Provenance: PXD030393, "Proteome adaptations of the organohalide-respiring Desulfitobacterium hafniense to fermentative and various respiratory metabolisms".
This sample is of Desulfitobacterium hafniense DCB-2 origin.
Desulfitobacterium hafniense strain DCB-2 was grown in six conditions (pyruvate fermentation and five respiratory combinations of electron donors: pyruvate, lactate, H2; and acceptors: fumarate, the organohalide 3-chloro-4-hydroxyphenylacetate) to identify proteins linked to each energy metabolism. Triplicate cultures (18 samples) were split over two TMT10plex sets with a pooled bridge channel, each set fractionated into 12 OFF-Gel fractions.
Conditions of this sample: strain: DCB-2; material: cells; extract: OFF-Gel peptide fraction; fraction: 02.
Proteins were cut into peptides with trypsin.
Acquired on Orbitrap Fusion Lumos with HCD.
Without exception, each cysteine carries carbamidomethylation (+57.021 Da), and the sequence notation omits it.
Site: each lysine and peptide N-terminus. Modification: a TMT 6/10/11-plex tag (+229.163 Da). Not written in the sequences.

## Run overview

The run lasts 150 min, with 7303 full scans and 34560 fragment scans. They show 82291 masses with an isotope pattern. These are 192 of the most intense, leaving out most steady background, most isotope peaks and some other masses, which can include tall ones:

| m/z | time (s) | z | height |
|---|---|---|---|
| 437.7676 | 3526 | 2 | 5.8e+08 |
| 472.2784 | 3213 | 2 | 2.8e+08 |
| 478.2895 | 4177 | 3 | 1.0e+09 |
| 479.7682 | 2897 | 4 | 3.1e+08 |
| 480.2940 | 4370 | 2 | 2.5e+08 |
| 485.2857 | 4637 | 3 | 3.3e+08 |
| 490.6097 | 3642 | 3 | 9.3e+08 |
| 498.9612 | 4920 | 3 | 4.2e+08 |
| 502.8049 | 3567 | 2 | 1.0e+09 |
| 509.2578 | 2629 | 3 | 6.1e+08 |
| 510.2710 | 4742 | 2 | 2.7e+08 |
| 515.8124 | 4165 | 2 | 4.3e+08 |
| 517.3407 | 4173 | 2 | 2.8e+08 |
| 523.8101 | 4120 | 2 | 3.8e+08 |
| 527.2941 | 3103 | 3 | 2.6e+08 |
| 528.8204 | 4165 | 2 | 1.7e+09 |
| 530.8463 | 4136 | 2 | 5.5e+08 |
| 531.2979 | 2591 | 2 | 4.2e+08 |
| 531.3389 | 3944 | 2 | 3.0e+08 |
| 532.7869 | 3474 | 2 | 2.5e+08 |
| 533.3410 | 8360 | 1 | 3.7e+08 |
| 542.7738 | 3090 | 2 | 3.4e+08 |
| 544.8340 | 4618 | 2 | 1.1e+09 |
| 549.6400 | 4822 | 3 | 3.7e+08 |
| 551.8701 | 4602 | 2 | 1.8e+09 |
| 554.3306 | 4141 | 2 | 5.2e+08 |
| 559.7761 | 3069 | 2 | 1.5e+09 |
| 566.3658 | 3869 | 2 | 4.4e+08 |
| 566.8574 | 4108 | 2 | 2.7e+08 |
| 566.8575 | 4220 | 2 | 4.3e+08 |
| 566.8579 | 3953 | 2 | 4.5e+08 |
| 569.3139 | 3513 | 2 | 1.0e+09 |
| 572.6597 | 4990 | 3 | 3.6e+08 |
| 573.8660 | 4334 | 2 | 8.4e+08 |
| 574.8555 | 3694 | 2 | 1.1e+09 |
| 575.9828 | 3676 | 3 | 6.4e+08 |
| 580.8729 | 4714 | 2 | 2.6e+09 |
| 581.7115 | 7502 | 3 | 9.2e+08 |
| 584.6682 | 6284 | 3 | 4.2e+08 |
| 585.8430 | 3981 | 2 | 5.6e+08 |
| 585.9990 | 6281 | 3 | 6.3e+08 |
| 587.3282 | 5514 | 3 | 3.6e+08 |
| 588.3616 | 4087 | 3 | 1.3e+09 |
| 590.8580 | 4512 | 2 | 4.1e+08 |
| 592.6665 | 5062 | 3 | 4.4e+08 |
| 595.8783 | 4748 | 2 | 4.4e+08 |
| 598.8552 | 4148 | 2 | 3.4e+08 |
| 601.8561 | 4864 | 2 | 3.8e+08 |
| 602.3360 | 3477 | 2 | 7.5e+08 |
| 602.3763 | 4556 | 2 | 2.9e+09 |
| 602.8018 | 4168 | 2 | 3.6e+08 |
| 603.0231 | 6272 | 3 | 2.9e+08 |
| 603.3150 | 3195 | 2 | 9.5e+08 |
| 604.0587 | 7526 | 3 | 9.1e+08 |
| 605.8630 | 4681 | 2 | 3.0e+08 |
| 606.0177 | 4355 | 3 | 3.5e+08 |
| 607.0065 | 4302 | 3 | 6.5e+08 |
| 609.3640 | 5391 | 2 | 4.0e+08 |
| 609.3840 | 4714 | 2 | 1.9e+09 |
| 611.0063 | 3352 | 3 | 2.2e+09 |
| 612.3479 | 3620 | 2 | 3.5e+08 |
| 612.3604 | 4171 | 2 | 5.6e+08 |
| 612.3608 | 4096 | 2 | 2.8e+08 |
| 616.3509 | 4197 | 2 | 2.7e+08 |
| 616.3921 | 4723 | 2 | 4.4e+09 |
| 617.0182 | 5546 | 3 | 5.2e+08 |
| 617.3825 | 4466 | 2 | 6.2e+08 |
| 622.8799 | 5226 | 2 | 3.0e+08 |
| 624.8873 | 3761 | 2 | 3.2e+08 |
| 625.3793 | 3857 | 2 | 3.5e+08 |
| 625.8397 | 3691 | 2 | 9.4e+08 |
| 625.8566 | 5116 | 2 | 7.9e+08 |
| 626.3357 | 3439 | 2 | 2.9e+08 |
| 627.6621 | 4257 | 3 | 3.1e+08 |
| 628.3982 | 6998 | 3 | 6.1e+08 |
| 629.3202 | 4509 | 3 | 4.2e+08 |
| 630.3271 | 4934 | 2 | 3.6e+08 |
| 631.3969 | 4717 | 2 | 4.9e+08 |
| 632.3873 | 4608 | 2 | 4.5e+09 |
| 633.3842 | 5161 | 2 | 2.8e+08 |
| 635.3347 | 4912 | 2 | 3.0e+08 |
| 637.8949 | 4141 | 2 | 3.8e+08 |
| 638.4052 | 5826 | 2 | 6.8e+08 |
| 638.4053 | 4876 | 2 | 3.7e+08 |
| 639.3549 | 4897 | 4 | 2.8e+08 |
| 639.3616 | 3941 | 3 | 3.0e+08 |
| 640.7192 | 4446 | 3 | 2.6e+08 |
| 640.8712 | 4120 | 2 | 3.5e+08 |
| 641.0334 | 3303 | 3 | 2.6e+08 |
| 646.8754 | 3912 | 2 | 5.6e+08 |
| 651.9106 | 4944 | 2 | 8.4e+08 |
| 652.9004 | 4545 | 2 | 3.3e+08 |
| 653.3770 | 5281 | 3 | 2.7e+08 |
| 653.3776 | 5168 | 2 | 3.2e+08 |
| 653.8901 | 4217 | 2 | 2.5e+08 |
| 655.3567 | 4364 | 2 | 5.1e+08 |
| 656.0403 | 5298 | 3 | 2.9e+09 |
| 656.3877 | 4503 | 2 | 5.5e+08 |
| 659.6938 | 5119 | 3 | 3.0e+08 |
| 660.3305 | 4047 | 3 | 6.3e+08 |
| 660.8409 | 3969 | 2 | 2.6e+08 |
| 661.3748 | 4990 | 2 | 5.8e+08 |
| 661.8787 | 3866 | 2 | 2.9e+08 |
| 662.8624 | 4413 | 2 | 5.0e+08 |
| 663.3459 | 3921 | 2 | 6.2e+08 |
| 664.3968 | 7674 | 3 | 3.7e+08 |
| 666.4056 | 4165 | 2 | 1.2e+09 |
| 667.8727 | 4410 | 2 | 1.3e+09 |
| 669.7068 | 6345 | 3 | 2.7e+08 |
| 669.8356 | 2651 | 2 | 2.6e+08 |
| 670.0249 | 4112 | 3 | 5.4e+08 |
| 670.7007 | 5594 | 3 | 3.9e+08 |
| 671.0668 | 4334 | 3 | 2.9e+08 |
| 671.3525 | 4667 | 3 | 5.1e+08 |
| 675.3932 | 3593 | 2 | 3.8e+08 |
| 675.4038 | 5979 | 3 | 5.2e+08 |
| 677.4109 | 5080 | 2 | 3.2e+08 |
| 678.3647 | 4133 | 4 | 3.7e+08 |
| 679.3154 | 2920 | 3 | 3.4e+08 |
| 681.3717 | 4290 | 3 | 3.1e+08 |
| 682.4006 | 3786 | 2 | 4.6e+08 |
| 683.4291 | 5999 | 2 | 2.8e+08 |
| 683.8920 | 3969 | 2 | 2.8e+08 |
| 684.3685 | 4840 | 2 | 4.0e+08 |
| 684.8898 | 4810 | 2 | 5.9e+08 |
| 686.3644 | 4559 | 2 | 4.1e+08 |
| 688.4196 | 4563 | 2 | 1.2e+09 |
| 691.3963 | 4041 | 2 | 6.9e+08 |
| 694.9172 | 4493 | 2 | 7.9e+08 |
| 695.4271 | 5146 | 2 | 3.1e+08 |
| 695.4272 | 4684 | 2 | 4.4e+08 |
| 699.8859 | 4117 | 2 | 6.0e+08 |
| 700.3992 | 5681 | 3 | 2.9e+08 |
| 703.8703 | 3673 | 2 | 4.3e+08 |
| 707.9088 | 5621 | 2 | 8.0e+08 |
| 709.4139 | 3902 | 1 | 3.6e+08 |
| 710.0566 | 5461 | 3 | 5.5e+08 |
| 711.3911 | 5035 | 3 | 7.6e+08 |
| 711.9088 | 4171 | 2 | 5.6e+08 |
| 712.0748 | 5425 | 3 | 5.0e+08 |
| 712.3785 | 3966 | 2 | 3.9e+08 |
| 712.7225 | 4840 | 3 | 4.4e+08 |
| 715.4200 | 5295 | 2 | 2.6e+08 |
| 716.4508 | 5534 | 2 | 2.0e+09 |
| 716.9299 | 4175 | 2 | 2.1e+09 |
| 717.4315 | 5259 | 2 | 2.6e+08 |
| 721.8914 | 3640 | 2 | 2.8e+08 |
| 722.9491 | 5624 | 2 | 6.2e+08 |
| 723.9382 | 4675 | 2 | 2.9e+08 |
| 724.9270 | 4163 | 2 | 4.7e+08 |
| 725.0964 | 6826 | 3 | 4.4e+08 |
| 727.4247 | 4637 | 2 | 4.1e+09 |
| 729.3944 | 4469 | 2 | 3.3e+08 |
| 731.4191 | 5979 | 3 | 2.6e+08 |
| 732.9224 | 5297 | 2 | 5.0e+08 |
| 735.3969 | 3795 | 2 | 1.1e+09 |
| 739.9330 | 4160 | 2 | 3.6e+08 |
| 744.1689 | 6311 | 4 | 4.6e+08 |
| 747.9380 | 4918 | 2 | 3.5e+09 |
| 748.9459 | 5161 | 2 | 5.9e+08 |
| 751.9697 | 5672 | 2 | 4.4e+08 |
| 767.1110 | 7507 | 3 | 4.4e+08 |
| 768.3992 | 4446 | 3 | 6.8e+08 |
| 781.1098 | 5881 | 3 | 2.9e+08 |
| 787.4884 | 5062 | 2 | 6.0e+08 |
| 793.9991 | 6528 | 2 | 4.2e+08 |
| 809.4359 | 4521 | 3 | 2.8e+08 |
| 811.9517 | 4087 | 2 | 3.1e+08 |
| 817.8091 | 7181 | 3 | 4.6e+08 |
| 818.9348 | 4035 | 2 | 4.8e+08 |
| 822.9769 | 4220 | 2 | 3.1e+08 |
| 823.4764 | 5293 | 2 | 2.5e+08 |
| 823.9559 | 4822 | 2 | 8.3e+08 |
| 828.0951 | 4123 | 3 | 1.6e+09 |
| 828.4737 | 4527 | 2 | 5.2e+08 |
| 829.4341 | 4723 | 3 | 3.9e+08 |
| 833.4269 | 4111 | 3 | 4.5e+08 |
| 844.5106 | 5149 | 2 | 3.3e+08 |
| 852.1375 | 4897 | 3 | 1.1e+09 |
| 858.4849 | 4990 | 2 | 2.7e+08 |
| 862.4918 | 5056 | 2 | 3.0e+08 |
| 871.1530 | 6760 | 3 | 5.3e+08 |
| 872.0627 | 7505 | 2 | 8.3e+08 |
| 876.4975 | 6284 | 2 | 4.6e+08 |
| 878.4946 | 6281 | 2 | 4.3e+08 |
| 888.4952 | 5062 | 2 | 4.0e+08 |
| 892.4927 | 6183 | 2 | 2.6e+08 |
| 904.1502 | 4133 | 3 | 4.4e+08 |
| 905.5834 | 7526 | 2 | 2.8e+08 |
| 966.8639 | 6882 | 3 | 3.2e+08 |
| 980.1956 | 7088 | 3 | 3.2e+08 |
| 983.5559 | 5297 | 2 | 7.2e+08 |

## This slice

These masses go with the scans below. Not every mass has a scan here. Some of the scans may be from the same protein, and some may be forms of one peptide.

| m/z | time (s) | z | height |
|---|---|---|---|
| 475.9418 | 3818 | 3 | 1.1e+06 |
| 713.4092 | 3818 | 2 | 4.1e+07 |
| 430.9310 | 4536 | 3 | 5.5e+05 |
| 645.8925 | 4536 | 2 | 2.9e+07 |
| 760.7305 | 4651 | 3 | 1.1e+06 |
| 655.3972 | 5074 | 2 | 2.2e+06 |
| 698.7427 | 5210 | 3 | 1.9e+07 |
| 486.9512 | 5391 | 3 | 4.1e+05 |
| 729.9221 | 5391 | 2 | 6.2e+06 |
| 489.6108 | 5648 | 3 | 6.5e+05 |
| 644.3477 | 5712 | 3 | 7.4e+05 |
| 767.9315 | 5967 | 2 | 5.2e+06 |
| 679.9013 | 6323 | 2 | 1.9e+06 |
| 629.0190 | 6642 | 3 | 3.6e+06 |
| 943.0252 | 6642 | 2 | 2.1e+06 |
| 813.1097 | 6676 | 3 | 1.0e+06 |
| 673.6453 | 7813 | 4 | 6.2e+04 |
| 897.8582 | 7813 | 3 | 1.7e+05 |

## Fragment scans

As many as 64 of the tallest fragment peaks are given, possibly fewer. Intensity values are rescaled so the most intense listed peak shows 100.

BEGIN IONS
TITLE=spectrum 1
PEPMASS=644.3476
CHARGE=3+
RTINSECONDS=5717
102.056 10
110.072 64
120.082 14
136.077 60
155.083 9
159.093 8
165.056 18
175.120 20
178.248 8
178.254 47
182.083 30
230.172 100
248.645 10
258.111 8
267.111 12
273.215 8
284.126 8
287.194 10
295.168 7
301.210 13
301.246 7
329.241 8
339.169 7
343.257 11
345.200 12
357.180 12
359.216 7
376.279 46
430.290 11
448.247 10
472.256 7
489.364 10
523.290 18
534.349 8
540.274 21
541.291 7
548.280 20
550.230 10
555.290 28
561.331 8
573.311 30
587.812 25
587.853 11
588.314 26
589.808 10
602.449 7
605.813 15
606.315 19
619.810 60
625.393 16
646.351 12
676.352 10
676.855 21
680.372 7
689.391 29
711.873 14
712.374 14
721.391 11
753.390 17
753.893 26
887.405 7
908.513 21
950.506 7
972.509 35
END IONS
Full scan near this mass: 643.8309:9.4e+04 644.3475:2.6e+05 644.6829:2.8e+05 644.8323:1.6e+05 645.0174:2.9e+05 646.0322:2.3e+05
Match: AM[+15.9949]IQPGEHEIATIIY (very strong)
Interpreted peaks: 230.17 is whole tag, 110.07 is immonium H, 619.81 is b9++, 136.08 is immonium Y, 972.51 is b7, 182.08 is y1, 689.39 is b4, 555.29 is b8++, 753.89 is b12-H2O++ M+1, 676.86 is y12-H2O++, 908.51 is b7-CH4SO, 753.39 is b12-H2O++, 625.39 is b4-CH4SO, 712.37 is b11++ M+1, 711.87 is b11++, 301.21 is b1, 676.35 is b10++, 448.25 is b2, 102.06 is immonium E, 550.23 is int. PGEHE, 273.22 is a1, 284.13 is int. PGE, 561.33 is b3, 295.17 is y2

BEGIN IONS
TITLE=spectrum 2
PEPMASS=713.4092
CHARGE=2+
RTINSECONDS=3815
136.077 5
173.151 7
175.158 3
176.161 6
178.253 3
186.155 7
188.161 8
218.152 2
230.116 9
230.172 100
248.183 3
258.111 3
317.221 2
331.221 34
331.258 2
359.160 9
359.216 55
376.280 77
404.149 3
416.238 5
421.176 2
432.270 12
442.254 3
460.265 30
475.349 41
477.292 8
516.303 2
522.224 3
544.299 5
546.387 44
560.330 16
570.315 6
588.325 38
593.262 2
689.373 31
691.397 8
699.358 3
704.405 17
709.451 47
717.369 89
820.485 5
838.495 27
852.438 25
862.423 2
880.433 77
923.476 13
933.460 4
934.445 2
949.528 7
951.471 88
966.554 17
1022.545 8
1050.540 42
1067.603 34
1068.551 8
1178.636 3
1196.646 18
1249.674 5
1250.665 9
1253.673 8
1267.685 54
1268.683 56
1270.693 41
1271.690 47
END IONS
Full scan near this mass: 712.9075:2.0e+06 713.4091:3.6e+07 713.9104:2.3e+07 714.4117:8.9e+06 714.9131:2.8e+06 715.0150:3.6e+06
Match: ETQEYAVK (very strong)
Interpreted peaks: 230.17 is whole tag, 717.37 is b4, 951.47 is b6, 880.43 is b5, 376.28 is y1, 359.22 is b1, 709.45 is y4, 546.39 is y3, 1050.54 is b7, 475.35 is y2, 588.33 is b3, 1067.60 is y7, 331.22 is a1, 689.37 is a4, 460.27 is b2, 838.50 is y5, 852.44 is a5, 704.41 is p-H2O++, 966.55 is y6, 560.33 is a3, 923.48 is a6, 432.27 is a2, 230.12 is int. TQ, 359.16 is int. TQE, 1022.55 is a7, 949.53 is y6-NH3, 570.32 is b3-H2O, 136.08 is immonium Y, 820.49 is y5-H2O, 933.46 is b6-H2O, 258.11 is int. QE, 442.25 is b2-H2O, 522.22 is int. TQEY, 699.36 is b4-H2O, 421.18 is int. QEY, 934.45 is b6-NH3, 862.42 is b5-H2O

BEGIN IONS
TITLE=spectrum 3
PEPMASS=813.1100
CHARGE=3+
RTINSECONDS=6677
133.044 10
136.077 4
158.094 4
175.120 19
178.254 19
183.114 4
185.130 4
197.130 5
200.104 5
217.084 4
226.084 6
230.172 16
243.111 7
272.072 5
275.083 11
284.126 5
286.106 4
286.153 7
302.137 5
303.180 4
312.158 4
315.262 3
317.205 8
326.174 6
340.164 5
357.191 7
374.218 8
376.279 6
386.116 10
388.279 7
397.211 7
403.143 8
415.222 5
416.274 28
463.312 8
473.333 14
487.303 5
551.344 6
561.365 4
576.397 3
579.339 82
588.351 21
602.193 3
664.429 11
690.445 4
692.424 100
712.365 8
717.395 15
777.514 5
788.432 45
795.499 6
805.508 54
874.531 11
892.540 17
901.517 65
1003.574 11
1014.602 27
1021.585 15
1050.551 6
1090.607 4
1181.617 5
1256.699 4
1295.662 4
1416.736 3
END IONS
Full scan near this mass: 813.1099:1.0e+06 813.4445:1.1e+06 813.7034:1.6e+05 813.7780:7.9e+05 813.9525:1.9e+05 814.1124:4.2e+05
Match: SVYIISECNQIIAETIAQR (very strong)
Interpreted peaks: 692.42 is b4, 579.34 is b3, 901.52 is y8, 805.51 is b5, 788.43 is y7, 416.27 is b2, 1014.60 is y9, 588.35 is y5, 175.12 is y1, 892.54 is b6, 230.17 is whole tag, 1021.59 is b7, 717.40 is y6, 275.08 is int. CN, 874.53 is b6-H2O, 1003.57 is b7-H2O, 664.43 is a4, 133.04 is immonium C(cam), 374.22 is y3, 403.14 is int. CNQ, 317.21 is b1, 357.19 is y3-NH3, 286.15 is y2-NH3, 243.11 is int. NQ, 388.28 is a2, 551.34 is a3, 200.10 is int. AQ, 415.22 is int. IAET, 487.30 is y4, 777.51 is a5, 1181.62 is b8, 284.13 is int. AET-H2O, 302.14 is int. AET, 217.08 is int. SE, 185.13 is int. IA, 303.18 is y2, 158.09 is y1-NH3, 1256.70 is y11, 136.08 is immonium Y, 1295.66 is b9, 1416.74 is y12

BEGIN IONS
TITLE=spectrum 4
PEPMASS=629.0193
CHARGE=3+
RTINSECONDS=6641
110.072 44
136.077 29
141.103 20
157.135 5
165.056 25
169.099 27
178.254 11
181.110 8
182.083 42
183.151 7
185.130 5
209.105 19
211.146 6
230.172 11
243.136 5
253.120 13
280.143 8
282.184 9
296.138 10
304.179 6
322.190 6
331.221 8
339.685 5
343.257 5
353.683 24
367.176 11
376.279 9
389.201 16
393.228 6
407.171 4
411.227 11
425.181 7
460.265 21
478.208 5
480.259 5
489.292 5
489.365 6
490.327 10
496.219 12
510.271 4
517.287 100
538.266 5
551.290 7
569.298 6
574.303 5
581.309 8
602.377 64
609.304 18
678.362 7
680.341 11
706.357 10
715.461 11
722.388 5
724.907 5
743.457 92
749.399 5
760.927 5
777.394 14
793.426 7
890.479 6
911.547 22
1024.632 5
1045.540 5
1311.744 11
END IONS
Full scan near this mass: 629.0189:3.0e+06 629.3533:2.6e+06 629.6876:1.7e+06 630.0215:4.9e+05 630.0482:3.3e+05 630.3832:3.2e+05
Match: TEGILPALESAHALAY (very strong)
Interpreted peaks: 517.29 is b3, 743.46 is b5, 110.07 is immonium H, 182.08 is y1, 136.08 is immonium Y, 169.10 is int. PA, 911.55 is b7, 460.27 is b2, 141.10 is int. PA-CO, 209.11 is int. AH, 253.12 is y2, 1311.74 is b11, 367.18 is int. SAHA, 715.46 is a5, 230.17 is whole tag, 411.23 is int. PALE, 296.14 is int. SAH, 282.18 is int. LPA, 181.11 is int. AH-CO, 331.22 is b1, 280.14 is int. AHA, 425.18 is int. ESAH, 183.15 is int. LP-CO, 393.23 is int. AHAL, 322.19 is int. HAL, 211.15 is int. LP, 569.30 is int. PALESA, 574.30 is y5, 489.29 is a3, 724.91 is b12++, 243.14 is int. LE, 157.14 is int. AL-CO, 185.13 is int. AL, 1024.63 is b8, 1045.54 is y10

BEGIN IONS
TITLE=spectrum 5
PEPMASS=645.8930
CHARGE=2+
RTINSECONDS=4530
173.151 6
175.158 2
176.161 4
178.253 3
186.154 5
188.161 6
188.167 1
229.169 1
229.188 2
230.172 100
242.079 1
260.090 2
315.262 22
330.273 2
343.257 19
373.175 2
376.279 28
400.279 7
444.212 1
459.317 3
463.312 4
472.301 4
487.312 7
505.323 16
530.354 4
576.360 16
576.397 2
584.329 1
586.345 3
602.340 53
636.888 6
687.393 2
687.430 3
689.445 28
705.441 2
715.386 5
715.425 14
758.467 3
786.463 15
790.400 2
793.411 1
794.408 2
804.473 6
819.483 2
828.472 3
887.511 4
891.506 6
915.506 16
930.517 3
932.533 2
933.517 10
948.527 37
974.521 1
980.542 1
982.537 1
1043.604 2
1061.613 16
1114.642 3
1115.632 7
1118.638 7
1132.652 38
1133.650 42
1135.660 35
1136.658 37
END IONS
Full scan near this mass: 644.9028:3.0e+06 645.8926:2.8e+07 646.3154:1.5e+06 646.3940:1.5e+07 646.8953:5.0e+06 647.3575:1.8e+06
Match: IGSDLAEK (very strong)
Interpreted peaks: 230.17 is whole tag, 602.34 is b4, 948.53 is y7, 376.28 is y1, 689.45 is y4, 315.26 is a1, 343.26 is b1, 915.51 is b7, 576.36 is y3, 505.32 is y2, 786.46 is b6, 715.43 is b5, 400.28 is b2, 487.31 is b3, 804.47 is y5, 891.51 is y6, 636.89 is p-H2O++, 887.51 is a7, 459.32 is a3, 758.47 is a6, 930.52 is y7-H2O, 687.43 is a5, 260.09 is int. GSD, 373.18 is int. GSDL, 584.33 is b4-H2O, 242.08 is int. GSD-H2O

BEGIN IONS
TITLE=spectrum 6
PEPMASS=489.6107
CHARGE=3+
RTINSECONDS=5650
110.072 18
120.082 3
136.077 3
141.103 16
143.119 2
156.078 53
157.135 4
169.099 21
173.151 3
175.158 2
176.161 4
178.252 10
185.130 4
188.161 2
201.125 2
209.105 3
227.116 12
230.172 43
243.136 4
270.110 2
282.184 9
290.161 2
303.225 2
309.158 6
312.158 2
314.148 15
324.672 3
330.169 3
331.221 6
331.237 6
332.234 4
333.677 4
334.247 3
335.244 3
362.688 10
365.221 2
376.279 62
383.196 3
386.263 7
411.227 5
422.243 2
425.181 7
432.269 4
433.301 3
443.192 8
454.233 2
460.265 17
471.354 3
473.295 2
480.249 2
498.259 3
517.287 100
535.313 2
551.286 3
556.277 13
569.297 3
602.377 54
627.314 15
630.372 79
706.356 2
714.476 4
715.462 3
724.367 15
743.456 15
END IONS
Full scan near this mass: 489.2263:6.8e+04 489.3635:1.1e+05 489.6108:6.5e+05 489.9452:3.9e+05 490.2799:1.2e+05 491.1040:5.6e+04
Compared with scan 4, this peptide measures about 418.23 Da lighter. Recurring here: that scan's b1, b2, b3 and b5. Moved by the same mass: that scan's y5 to 156.08 (y1 here), y10 to 627.31 (y6 here).
Match: TEGILPALESAH (very strong)
Interpreted peaks: 517.29 is b3, 630.37 is b4, 602.38 is a4, 156.08 is y1, 230.17 is whole tag, 169.10 is int. PA, 110.07 is immonium H, 460.27 is b2, 141.10 is int. PA-CO, 314.15 is y3, 724.37 is y7, 627.31 is y6, 743.46 is b5, 556.28 is y5, 227.12 is y2, 362.69 is y7++, 282.18 is int. LPA, 443.19 is y4, 425.18 is y4-H2O, 331.22 is b1, 411.23 is int. PALE, 157.14 is int. AL-CO, 185.13 is int. AL, 432.27 is a2, 243.14 is int. LE, 715.46 is a5, 209.11 is y2-H2O, 498.26 is int. PALES, 569.30 is int. PALESA, 330.17 is int. LES, 303.23 is a1, 706.36 is y7-H2O, 312.16 is int. LES-H2O

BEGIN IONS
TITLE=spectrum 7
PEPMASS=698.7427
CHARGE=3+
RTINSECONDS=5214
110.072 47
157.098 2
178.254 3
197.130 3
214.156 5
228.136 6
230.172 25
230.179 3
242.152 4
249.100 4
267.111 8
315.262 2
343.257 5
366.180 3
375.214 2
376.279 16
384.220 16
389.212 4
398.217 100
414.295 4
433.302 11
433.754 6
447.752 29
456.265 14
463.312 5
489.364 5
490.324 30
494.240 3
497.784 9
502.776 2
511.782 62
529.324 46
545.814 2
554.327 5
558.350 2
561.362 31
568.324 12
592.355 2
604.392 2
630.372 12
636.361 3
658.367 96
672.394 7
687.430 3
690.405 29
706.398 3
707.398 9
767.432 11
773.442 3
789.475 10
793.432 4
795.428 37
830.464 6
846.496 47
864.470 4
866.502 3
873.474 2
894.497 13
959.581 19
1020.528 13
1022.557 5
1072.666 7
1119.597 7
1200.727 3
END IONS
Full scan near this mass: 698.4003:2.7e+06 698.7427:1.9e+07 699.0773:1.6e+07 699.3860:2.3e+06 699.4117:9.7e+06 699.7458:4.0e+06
Match: LADEHVQLIGVEAGGK (very strong)
Interpreted peaks: 398.22 is b5++, 658.37 is b4, 511.78 is b7++, 846.50 is y7, 110.07 is immonium H, 529.32 is b3, 795.43 is b5, 561.36 is y4, 490.32 is y3, 447.75 is b6++, 690.41 is y5, 230.17 is whole tag, 959.58 is y8, 376.28 is y1, 894.50 is b6, 630.37 is a4, 568.32 is b8++, 767.43 is b12++, 433.30 is y2, 789.48 is y6, 267.11 is int. EH, 1072.67 is y9, 672.39 is y5-H2O, 228.14 is int. VQ, 343.26 is b1, 1022.56 is b7, 214.16 is int. QL-CO, 242.15 is int. QL, 249.10 is int. EH-H2O, 414.30 is b2, 389.21 is b5-H2O++, 866.50 is a6, 366.18 is int. EHV, 494.24 is int. EHVQ, 1200.73 is y10, 315.26 is a1, 502.78 is b7-H2O++, 592.36 is y10-NH3++, 157.10 is int. GV

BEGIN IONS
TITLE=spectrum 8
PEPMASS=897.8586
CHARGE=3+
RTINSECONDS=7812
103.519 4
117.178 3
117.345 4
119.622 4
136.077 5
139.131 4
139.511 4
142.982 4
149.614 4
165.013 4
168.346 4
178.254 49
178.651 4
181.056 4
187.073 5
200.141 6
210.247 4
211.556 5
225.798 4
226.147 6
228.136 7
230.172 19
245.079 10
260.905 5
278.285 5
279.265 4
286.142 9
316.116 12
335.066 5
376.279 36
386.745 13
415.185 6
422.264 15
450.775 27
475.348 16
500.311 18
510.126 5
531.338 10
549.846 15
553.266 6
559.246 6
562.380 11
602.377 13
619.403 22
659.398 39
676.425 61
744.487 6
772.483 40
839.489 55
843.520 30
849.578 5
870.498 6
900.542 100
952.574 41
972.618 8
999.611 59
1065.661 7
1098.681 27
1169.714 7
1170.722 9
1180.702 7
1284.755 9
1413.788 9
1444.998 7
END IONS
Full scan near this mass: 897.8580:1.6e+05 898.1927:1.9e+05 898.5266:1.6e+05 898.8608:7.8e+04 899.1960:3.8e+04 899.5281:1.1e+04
Match: STLAGIAGVVADEVNILYGGSVK (very strong)
Interpreted peaks: 900.54 is b8, 676.43 is y5, 999.61 is b9, 839.49 is y6, 952.57 is y7, 772.48 is b6, 659.40 is b5, 376.28 is y1, 843.52 is b7, 1098.68 is b10, 619.40 is y4, 230.17 is whole tag, 475.35 is y2, 602.38 is b4, 316.12 is int. ADE, 562.38 is y3, 245.08 is int. DE, 531.34 is b3, 286.14 is int. VAD, 1170.72 is b11 M+1, 1284.76 is b12, 1413.79 is b13, 1065.66 is y8, 228.14 is int. NI, 1169.71 is b11, 744.49 is a6, 415.19 is int. VADE, 200.14 is int. NI-CO, 136.08 is immonium Y, 187.07 is int. AD

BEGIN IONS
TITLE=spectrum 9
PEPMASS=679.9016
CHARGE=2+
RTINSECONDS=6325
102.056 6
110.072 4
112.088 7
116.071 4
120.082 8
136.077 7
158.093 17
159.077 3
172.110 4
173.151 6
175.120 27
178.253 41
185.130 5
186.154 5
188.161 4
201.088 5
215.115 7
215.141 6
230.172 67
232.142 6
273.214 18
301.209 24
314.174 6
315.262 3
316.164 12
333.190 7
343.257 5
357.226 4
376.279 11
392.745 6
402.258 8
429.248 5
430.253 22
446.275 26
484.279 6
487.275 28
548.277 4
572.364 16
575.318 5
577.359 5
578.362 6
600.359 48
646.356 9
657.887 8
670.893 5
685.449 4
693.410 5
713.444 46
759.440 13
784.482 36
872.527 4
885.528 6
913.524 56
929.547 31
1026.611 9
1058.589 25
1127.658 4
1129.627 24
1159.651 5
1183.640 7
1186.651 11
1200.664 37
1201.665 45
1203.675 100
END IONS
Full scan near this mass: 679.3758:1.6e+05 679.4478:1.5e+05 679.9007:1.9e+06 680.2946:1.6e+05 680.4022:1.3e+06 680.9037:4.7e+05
Match: AEGILAELTGR (very strong)
Interpreted peaks: 230.17 is whole tag, 913.52 is b7, 600.36 is b4, 713.44 is b5, 784.48 is b6, 929.55 is y9, 487.28 is b3, 175.12 is y1, 446.28 is y4, 1058.59 is y10, 301.21 is b1, 430.25 is b2, 273.21 is a1, 158.09 is y1-NH3, 572.36 is a4, 759.44 is y7, 316.16 is y3-NH3, 646.36 is y6, 1026.61 is b8, 402.26 is a2, 215.12 is y2-NH3, 333.19 is y3, 112.09 is immonium R-NH3, 215.14 is int. LT, 232.14 is y2, 885.53 is a7, 102.06 is immonium E, 314.17 is int. LAE, 201.09 is int. AE, 185.13 is int. LA, 575.32 is y5, 429.25 is y4-NH3, 670.89 is p-H2O++, 872.53 is y8, 685.45 is a5, 1127.66 is b9, 159.08 is int. TG

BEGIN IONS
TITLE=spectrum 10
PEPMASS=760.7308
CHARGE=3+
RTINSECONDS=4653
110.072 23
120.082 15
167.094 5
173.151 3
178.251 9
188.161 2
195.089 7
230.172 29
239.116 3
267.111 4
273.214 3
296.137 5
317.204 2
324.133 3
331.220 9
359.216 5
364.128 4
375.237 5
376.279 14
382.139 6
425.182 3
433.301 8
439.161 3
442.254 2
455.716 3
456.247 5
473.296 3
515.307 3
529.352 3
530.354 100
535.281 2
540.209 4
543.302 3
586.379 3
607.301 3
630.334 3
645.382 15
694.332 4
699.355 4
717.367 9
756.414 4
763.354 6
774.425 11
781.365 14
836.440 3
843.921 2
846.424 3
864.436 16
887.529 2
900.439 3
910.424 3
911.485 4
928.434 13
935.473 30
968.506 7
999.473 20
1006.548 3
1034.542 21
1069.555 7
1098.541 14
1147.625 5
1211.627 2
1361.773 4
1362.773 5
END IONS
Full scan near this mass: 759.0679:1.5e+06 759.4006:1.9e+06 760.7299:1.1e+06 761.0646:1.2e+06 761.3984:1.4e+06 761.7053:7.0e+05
Match: EM[+15.9949]TSSFAVITGHEDPGK (very strong)
Interpreted peaks: 530.35 is y3, 935.47 is b7-CH4SO, 230.17 is whole tag, 110.07 is immonium H, 1034.54 is b8-CH4SO, 999.47 is b7, 864.44 is b6-CH4SO, 645.38 is y4, 120.08 is immonium F, 781.37 is b5, 1098.54 is b8, 376.28 is y1, 928.43 is b6, 774.43 is y5, 717.37 is b5-CH4SO, 331.22 is a1, 433.30 is y2, 195.09 is int. GH, 1069.56 is y8, 968.51 is y7, 763.35 is b5-H2O, 382.14 is int. HED, 359.22 is b1, 1147.63 is b9-CH4SO, 456.25 is y6++, 167.09 is int. GH-CO, 296.14 is int. TGH, 267.11 is int. HE, 911.49 is y6, 694.33 is b4, 364.13 is int. HED-H2O, 756.41 is y5-H2O, 439.16 is int. GHED, 630.33 is b4-CH4SO, 239.12 is int. HE-CO, 607.30 is b3, 900.44 is a6, 324.13 is int. GHE, 425.18 is int. TGHE, 543.30 is b3-CH4SO, 910.42 is b6-H2O, 442.25 is b2-CH4SO, 1211.63 is b9, 535.28 is y8++

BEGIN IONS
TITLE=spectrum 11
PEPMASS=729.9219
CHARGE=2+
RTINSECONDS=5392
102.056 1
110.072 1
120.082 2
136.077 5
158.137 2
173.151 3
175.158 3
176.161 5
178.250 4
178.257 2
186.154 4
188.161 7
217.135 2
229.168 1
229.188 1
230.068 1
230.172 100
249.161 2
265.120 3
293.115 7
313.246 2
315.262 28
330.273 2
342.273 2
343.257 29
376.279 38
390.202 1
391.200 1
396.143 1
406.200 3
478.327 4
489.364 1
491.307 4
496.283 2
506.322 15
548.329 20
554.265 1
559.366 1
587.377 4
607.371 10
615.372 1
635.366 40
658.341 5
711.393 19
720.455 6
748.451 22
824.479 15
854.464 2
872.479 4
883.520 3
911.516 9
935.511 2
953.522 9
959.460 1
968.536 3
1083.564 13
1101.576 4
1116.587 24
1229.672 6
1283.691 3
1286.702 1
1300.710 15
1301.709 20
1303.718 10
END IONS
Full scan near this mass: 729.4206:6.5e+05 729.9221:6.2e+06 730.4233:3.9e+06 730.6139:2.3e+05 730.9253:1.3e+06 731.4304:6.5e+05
Match: IYELYGDK (very strong)
Interpreted peaks: 230.17 is whole tag, 635.37 is b3, 376.28 is y1, 343.26 is b1, 315.26 is a1, 1116.59 is y7, 748.45 is b4, 548.33 is y3, 711.39 is y4, 506.32 is b2, 824.48 is y5, 1083.56 is b7, 607.37 is a3, 911.52 is b5, 953.52 is y6, 293.12 is int. YE, 720.46 is a4, 136.08 is immonium Y, 478.33 is a2, 491.31 is y2, 883.52 is a5, 968.54 is b6, 265.12 is int. YE-CO, 406.20 is int. YEL, 935.51 is y6-H2O, 102.06 is immonium E

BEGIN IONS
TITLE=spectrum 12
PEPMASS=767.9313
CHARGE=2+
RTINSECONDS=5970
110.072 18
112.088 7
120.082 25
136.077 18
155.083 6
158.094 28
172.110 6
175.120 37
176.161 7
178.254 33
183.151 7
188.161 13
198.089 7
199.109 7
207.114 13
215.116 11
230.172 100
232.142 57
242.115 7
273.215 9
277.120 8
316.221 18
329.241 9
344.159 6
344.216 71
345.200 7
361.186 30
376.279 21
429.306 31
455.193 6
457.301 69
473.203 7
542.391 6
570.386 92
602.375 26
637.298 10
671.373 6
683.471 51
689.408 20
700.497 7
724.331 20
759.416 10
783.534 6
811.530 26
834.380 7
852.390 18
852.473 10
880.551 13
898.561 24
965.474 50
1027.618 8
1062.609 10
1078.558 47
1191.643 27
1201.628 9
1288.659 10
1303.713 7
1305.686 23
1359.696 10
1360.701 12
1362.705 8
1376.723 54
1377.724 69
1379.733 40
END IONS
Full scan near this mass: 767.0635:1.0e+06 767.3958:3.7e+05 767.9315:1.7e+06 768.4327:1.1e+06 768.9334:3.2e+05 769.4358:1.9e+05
Match: NLLLQSFEEGR (very strong)
Interpreted peaks: 230.17 is whole tag, 570.39 is b3, 344.22 is b1, 457.30 is b2, 232.14 is y2, 683.47 is b4, 965.47 is y8, 1078.56 is y9, 175.12 is y1, 429.31 is a2, 361.19 is y3, 158.09 is y1-NH3, 1191.64 is y10, 811.53 is b5, 120.08 is immonium F, 898.56 is b6, 724.33 is y6, 316.22 is a1, 852.39 is y7, 880.55 is b6-H2O, 215.12 is y2-NH3, 759.42 is p-NH3++, 637.30 is y5, 277.12 is int. FE, 1027.62 is b7-H2O, 1303.71 is b9, 112.09 is immonium R-NH3, 473.20 is y4-NH3, 834.38 is y7-H2O, 344.16 is y3-NH3, 542.39 is a3, 783.53 is a5

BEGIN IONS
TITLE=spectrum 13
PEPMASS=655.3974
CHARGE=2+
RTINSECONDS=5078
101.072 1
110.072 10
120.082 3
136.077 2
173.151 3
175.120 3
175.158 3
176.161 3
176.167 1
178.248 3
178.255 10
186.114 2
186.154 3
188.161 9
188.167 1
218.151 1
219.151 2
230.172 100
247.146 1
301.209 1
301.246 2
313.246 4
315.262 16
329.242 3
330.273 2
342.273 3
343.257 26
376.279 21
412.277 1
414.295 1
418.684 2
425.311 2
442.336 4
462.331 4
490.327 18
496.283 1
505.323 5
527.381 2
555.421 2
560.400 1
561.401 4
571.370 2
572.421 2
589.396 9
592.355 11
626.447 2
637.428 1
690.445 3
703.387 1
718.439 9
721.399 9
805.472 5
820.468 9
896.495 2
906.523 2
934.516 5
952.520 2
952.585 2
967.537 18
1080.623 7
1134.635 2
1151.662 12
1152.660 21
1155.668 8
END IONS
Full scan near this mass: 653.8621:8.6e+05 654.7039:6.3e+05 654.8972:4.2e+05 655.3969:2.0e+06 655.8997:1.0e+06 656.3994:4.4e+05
Match: LFVESEK (very strong)
Interpreted peaks: 230.17 is whole tag, 343.26 is b1, 376.28 is y1, 967.54 is y6, 490.33 is b2, 315.26 is a1, 592.36 is y3, 820.47 is y5, 721.40 is y4, 718.44 is b4, 589.40 is b3, 934.52 is b6, 505.32 is y2, 805.47 is b5, 462.33 is a2, 561.40 is a3, 120.08 is immonium F, 690.45 is a4, 219.15 is int. FV-CO, 906.52 is a6, 703.39 is y4-H2O, 247.15 is int. FV

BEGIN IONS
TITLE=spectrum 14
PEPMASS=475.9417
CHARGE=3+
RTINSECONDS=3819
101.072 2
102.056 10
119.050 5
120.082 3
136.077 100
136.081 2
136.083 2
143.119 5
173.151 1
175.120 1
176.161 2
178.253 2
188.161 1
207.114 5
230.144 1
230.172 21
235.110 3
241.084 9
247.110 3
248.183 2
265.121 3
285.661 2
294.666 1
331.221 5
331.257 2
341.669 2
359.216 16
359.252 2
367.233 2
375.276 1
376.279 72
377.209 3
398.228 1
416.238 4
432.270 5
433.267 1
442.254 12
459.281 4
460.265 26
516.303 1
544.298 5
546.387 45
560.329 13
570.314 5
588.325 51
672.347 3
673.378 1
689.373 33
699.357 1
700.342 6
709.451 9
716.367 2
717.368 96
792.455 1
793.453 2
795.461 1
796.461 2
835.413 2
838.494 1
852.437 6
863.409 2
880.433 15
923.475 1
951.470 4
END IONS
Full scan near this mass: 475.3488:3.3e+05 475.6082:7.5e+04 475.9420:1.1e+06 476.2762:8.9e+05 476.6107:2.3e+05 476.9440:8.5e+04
Same neutral mass as scan 2, at another charge and at about the same time. Recurring here: scan 2's b3, b4, b5, b6, y1, y3, y4 and y5.
Match: ETQEYAVK (very strong)
Interpreted peaks: 136.08 is immonium Y, 717.37 is b4, 376.28 is y1, 588.33 is b3, 546.39 is y3, 689.37 is a4, 460.27 is b2, 230.17 is whole tag, 359.22 is b1, 880.43 is b5, 560.33 is a3, 442.25 is b2-H2O, 102.06 is immonium E, 709.45 is y4, 852.44 is a5, 700.34 is b4-NH3, 207.11 is int. YA-CO, 570.31 is b3-H2O, 432.27 is a2, 331.22 is a1, 951.47 is b6, 235.11 is int. YA, 863.41 is b5-NH3, 359.25 is y1-NH3, 101.07 is immonium Q, 838.49 is y5, 923.48 is a6, 699.36 is b4-H2O

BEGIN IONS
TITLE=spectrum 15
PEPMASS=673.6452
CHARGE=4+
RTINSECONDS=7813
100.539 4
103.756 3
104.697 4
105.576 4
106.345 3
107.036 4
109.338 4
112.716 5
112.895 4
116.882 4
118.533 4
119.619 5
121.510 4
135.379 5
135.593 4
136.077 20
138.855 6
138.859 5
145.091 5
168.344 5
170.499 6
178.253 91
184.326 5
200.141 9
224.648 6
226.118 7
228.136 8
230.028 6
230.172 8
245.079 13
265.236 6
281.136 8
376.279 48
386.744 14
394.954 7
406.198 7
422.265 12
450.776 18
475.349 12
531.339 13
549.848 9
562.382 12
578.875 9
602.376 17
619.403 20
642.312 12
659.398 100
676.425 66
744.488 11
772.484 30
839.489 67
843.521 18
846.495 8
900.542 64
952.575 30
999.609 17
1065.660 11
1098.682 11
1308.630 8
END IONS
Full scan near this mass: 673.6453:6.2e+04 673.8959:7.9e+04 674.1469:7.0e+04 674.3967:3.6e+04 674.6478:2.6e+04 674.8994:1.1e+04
Same neutral mass as scan 8, in a different charge state and at about the same time. Recurring here: that scan's y1, y2, y3, y4, y5, y6, y7 and y8.
Match: STLAGIAGVVADEVNILYGGSVK (very strong)
Interpreted peaks: 659.40 is b5, 839.49 is y6, 676.43 is y5, 900.54 is b8, 376.28 is y1, 952.58 is y7, 772.48 is b6, 619.40 is y4, 136.08 is immonium Y, 843.52 is b7, 602.38 is b4, 999.61 is b9, 245.08 is int. DE, 531.34 is b3, 475.35 is y2, 562.38 is y3, 1065.66 is y8, 744.49 is a6, 1098.68 is b10, 200.14 is int. NI-CO, 230.17 is whole tag, 228.14 is int. NI

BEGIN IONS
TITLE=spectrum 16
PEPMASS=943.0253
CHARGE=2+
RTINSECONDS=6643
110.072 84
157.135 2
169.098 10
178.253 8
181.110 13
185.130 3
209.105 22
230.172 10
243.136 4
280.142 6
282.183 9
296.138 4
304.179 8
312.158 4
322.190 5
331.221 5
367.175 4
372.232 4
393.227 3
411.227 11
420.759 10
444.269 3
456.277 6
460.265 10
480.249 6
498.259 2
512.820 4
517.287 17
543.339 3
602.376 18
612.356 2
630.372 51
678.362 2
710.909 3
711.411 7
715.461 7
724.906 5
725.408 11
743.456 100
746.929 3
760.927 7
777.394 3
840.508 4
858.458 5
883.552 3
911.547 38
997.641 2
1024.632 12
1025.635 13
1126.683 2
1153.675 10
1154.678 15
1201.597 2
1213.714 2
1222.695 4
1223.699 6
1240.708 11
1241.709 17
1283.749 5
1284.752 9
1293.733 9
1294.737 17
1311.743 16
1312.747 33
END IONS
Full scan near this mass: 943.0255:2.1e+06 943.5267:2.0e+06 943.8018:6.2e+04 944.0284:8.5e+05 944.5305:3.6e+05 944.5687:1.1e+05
The same neutral mass as scan 4, at another charge and at about the same time. Shared peaks include scan 4's b1, b2, b3, b5, b7, b8, b11 and b12++.
Match: TEGILPALESAHALAY (very strong)
Interpreted peaks: 743.46 is b5, 110.07 is immonium H, 630.37 is b4, 911.55 is b7, 209.11 is int. AH, 602.38 is a4, 1241.71 is b10 M+1, 517.29 is b3, 1311.74 is b11, 181.11 is int. AH-CO, 1025.64 is b8 M+1, 1024.63 is b8, 1240.71 is b10, 411.23 is int. PALE, 230.17 is whole tag, 1153.68 is b9, 460.27 is b2, 169.10 is int. PA, 1293.73 is b11-H2O, 282.18 is int. LPA, 715.46 is a5, 1223.70 is b10-H2O M+1, 280.14 is int. AHA, 322.19 is int. HAL, 724.91 is b12++, 1283.75 is a11, 331.22 is b1, 1222.70 is b10-H2O, 296.14 is int. SAH, 367.18 is int. SAHA, 243.14 is int. LE, 840.51 is b6, 883.55 is a7, 393.23 is int. AHAL, 185.13 is int. AL, 612.36 is b4-H2O, 498.26 is int. PALES, 157.14 is int. AL-CO

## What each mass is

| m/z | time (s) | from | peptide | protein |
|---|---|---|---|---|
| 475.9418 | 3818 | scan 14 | ETQEYAVK | tpiA |
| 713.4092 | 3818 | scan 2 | ETQEYAVK | tpiA |
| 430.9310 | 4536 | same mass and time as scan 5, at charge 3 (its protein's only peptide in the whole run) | IGSDLAEK | Nucleotidyl transferase AbiEii/AbiGii toxin family protein (B8FXQ0) (rests on one peptide) |
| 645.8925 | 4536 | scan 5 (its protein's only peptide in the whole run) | IGSDLAEK | Nucleotidyl transferase AbiEii/AbiGii toxin family protein (B8FXQ0) (rests on one peptide) |
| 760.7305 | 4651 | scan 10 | EM[+15.9949]TSSFAVITGHEDPGK | uroporphyrinogen-III C-methyltransferase (B8FVX9) |
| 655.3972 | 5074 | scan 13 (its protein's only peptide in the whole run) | LFVESEK | histidine kinase (B8FXM5) (rests on one peptide) |
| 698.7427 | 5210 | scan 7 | LADEHVQLIGVEAGGK | trpB |
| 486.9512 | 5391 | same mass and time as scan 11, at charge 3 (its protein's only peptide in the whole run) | IYELYGDK | Uroporphyrinogen decarboxylase (URO-D) domain-containing protein (B8FQP8) (rests on one peptide) |
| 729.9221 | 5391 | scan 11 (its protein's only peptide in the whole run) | IYELYGDK | Uroporphyrinogen decarboxylase (URO-D) domain-containing protein (B8FQP8) (rests on one peptide) |
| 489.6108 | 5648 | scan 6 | TEGILPALESAH | trpB |
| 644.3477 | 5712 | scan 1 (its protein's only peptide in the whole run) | AM[+15.9949]IQPGEHEIATIIY | B3/4 domain protein (B8FSM8) (rests on one peptide) |
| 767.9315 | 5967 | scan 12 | NLLLQSFEEGR | DUF917 domain-containing protein (B8FSM4) |
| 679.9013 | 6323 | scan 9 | AEGILAELTGR | uroporphyrinogen-III C-methyltransferase (B8FVX9) |
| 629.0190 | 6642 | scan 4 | TEGILPALESAHALAY | trpB |
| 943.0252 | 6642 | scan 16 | TEGILPALESAHALAY | trpB |
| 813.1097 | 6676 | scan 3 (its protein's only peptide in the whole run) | SVYIISECNQIIAETIAQR | DUF2179 domain-containing protein (B8FST7) (rests on one peptide) |
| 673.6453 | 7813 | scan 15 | STLAGIAGVVADEVNILYGGSVK | tpiA |
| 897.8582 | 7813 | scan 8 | STLAGIAGVVADEVNILYGGSVK | tpiA |

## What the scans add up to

- Scans 2, 8, 14 and 15: 2 peptides of Triosephosphate isomerase (tpiA, B8FXW1). These scans cover residues 20-27 and 194-216 of its 255 residues.
- Scans 4, 6, 7 and 16: 3 peptides of Tryptophan synthase beta chain (trpB, B8FVH6). These scans cover residues 252-267 and 349-364 of its 399 residues.
- Scans 9 and 10: 2 peptides of uroporphyrinogen-III C-methyltransferase (Dhaf_0701, B8FVX9). These scans cover residues 136-152 and 367-377 of its 504 residues.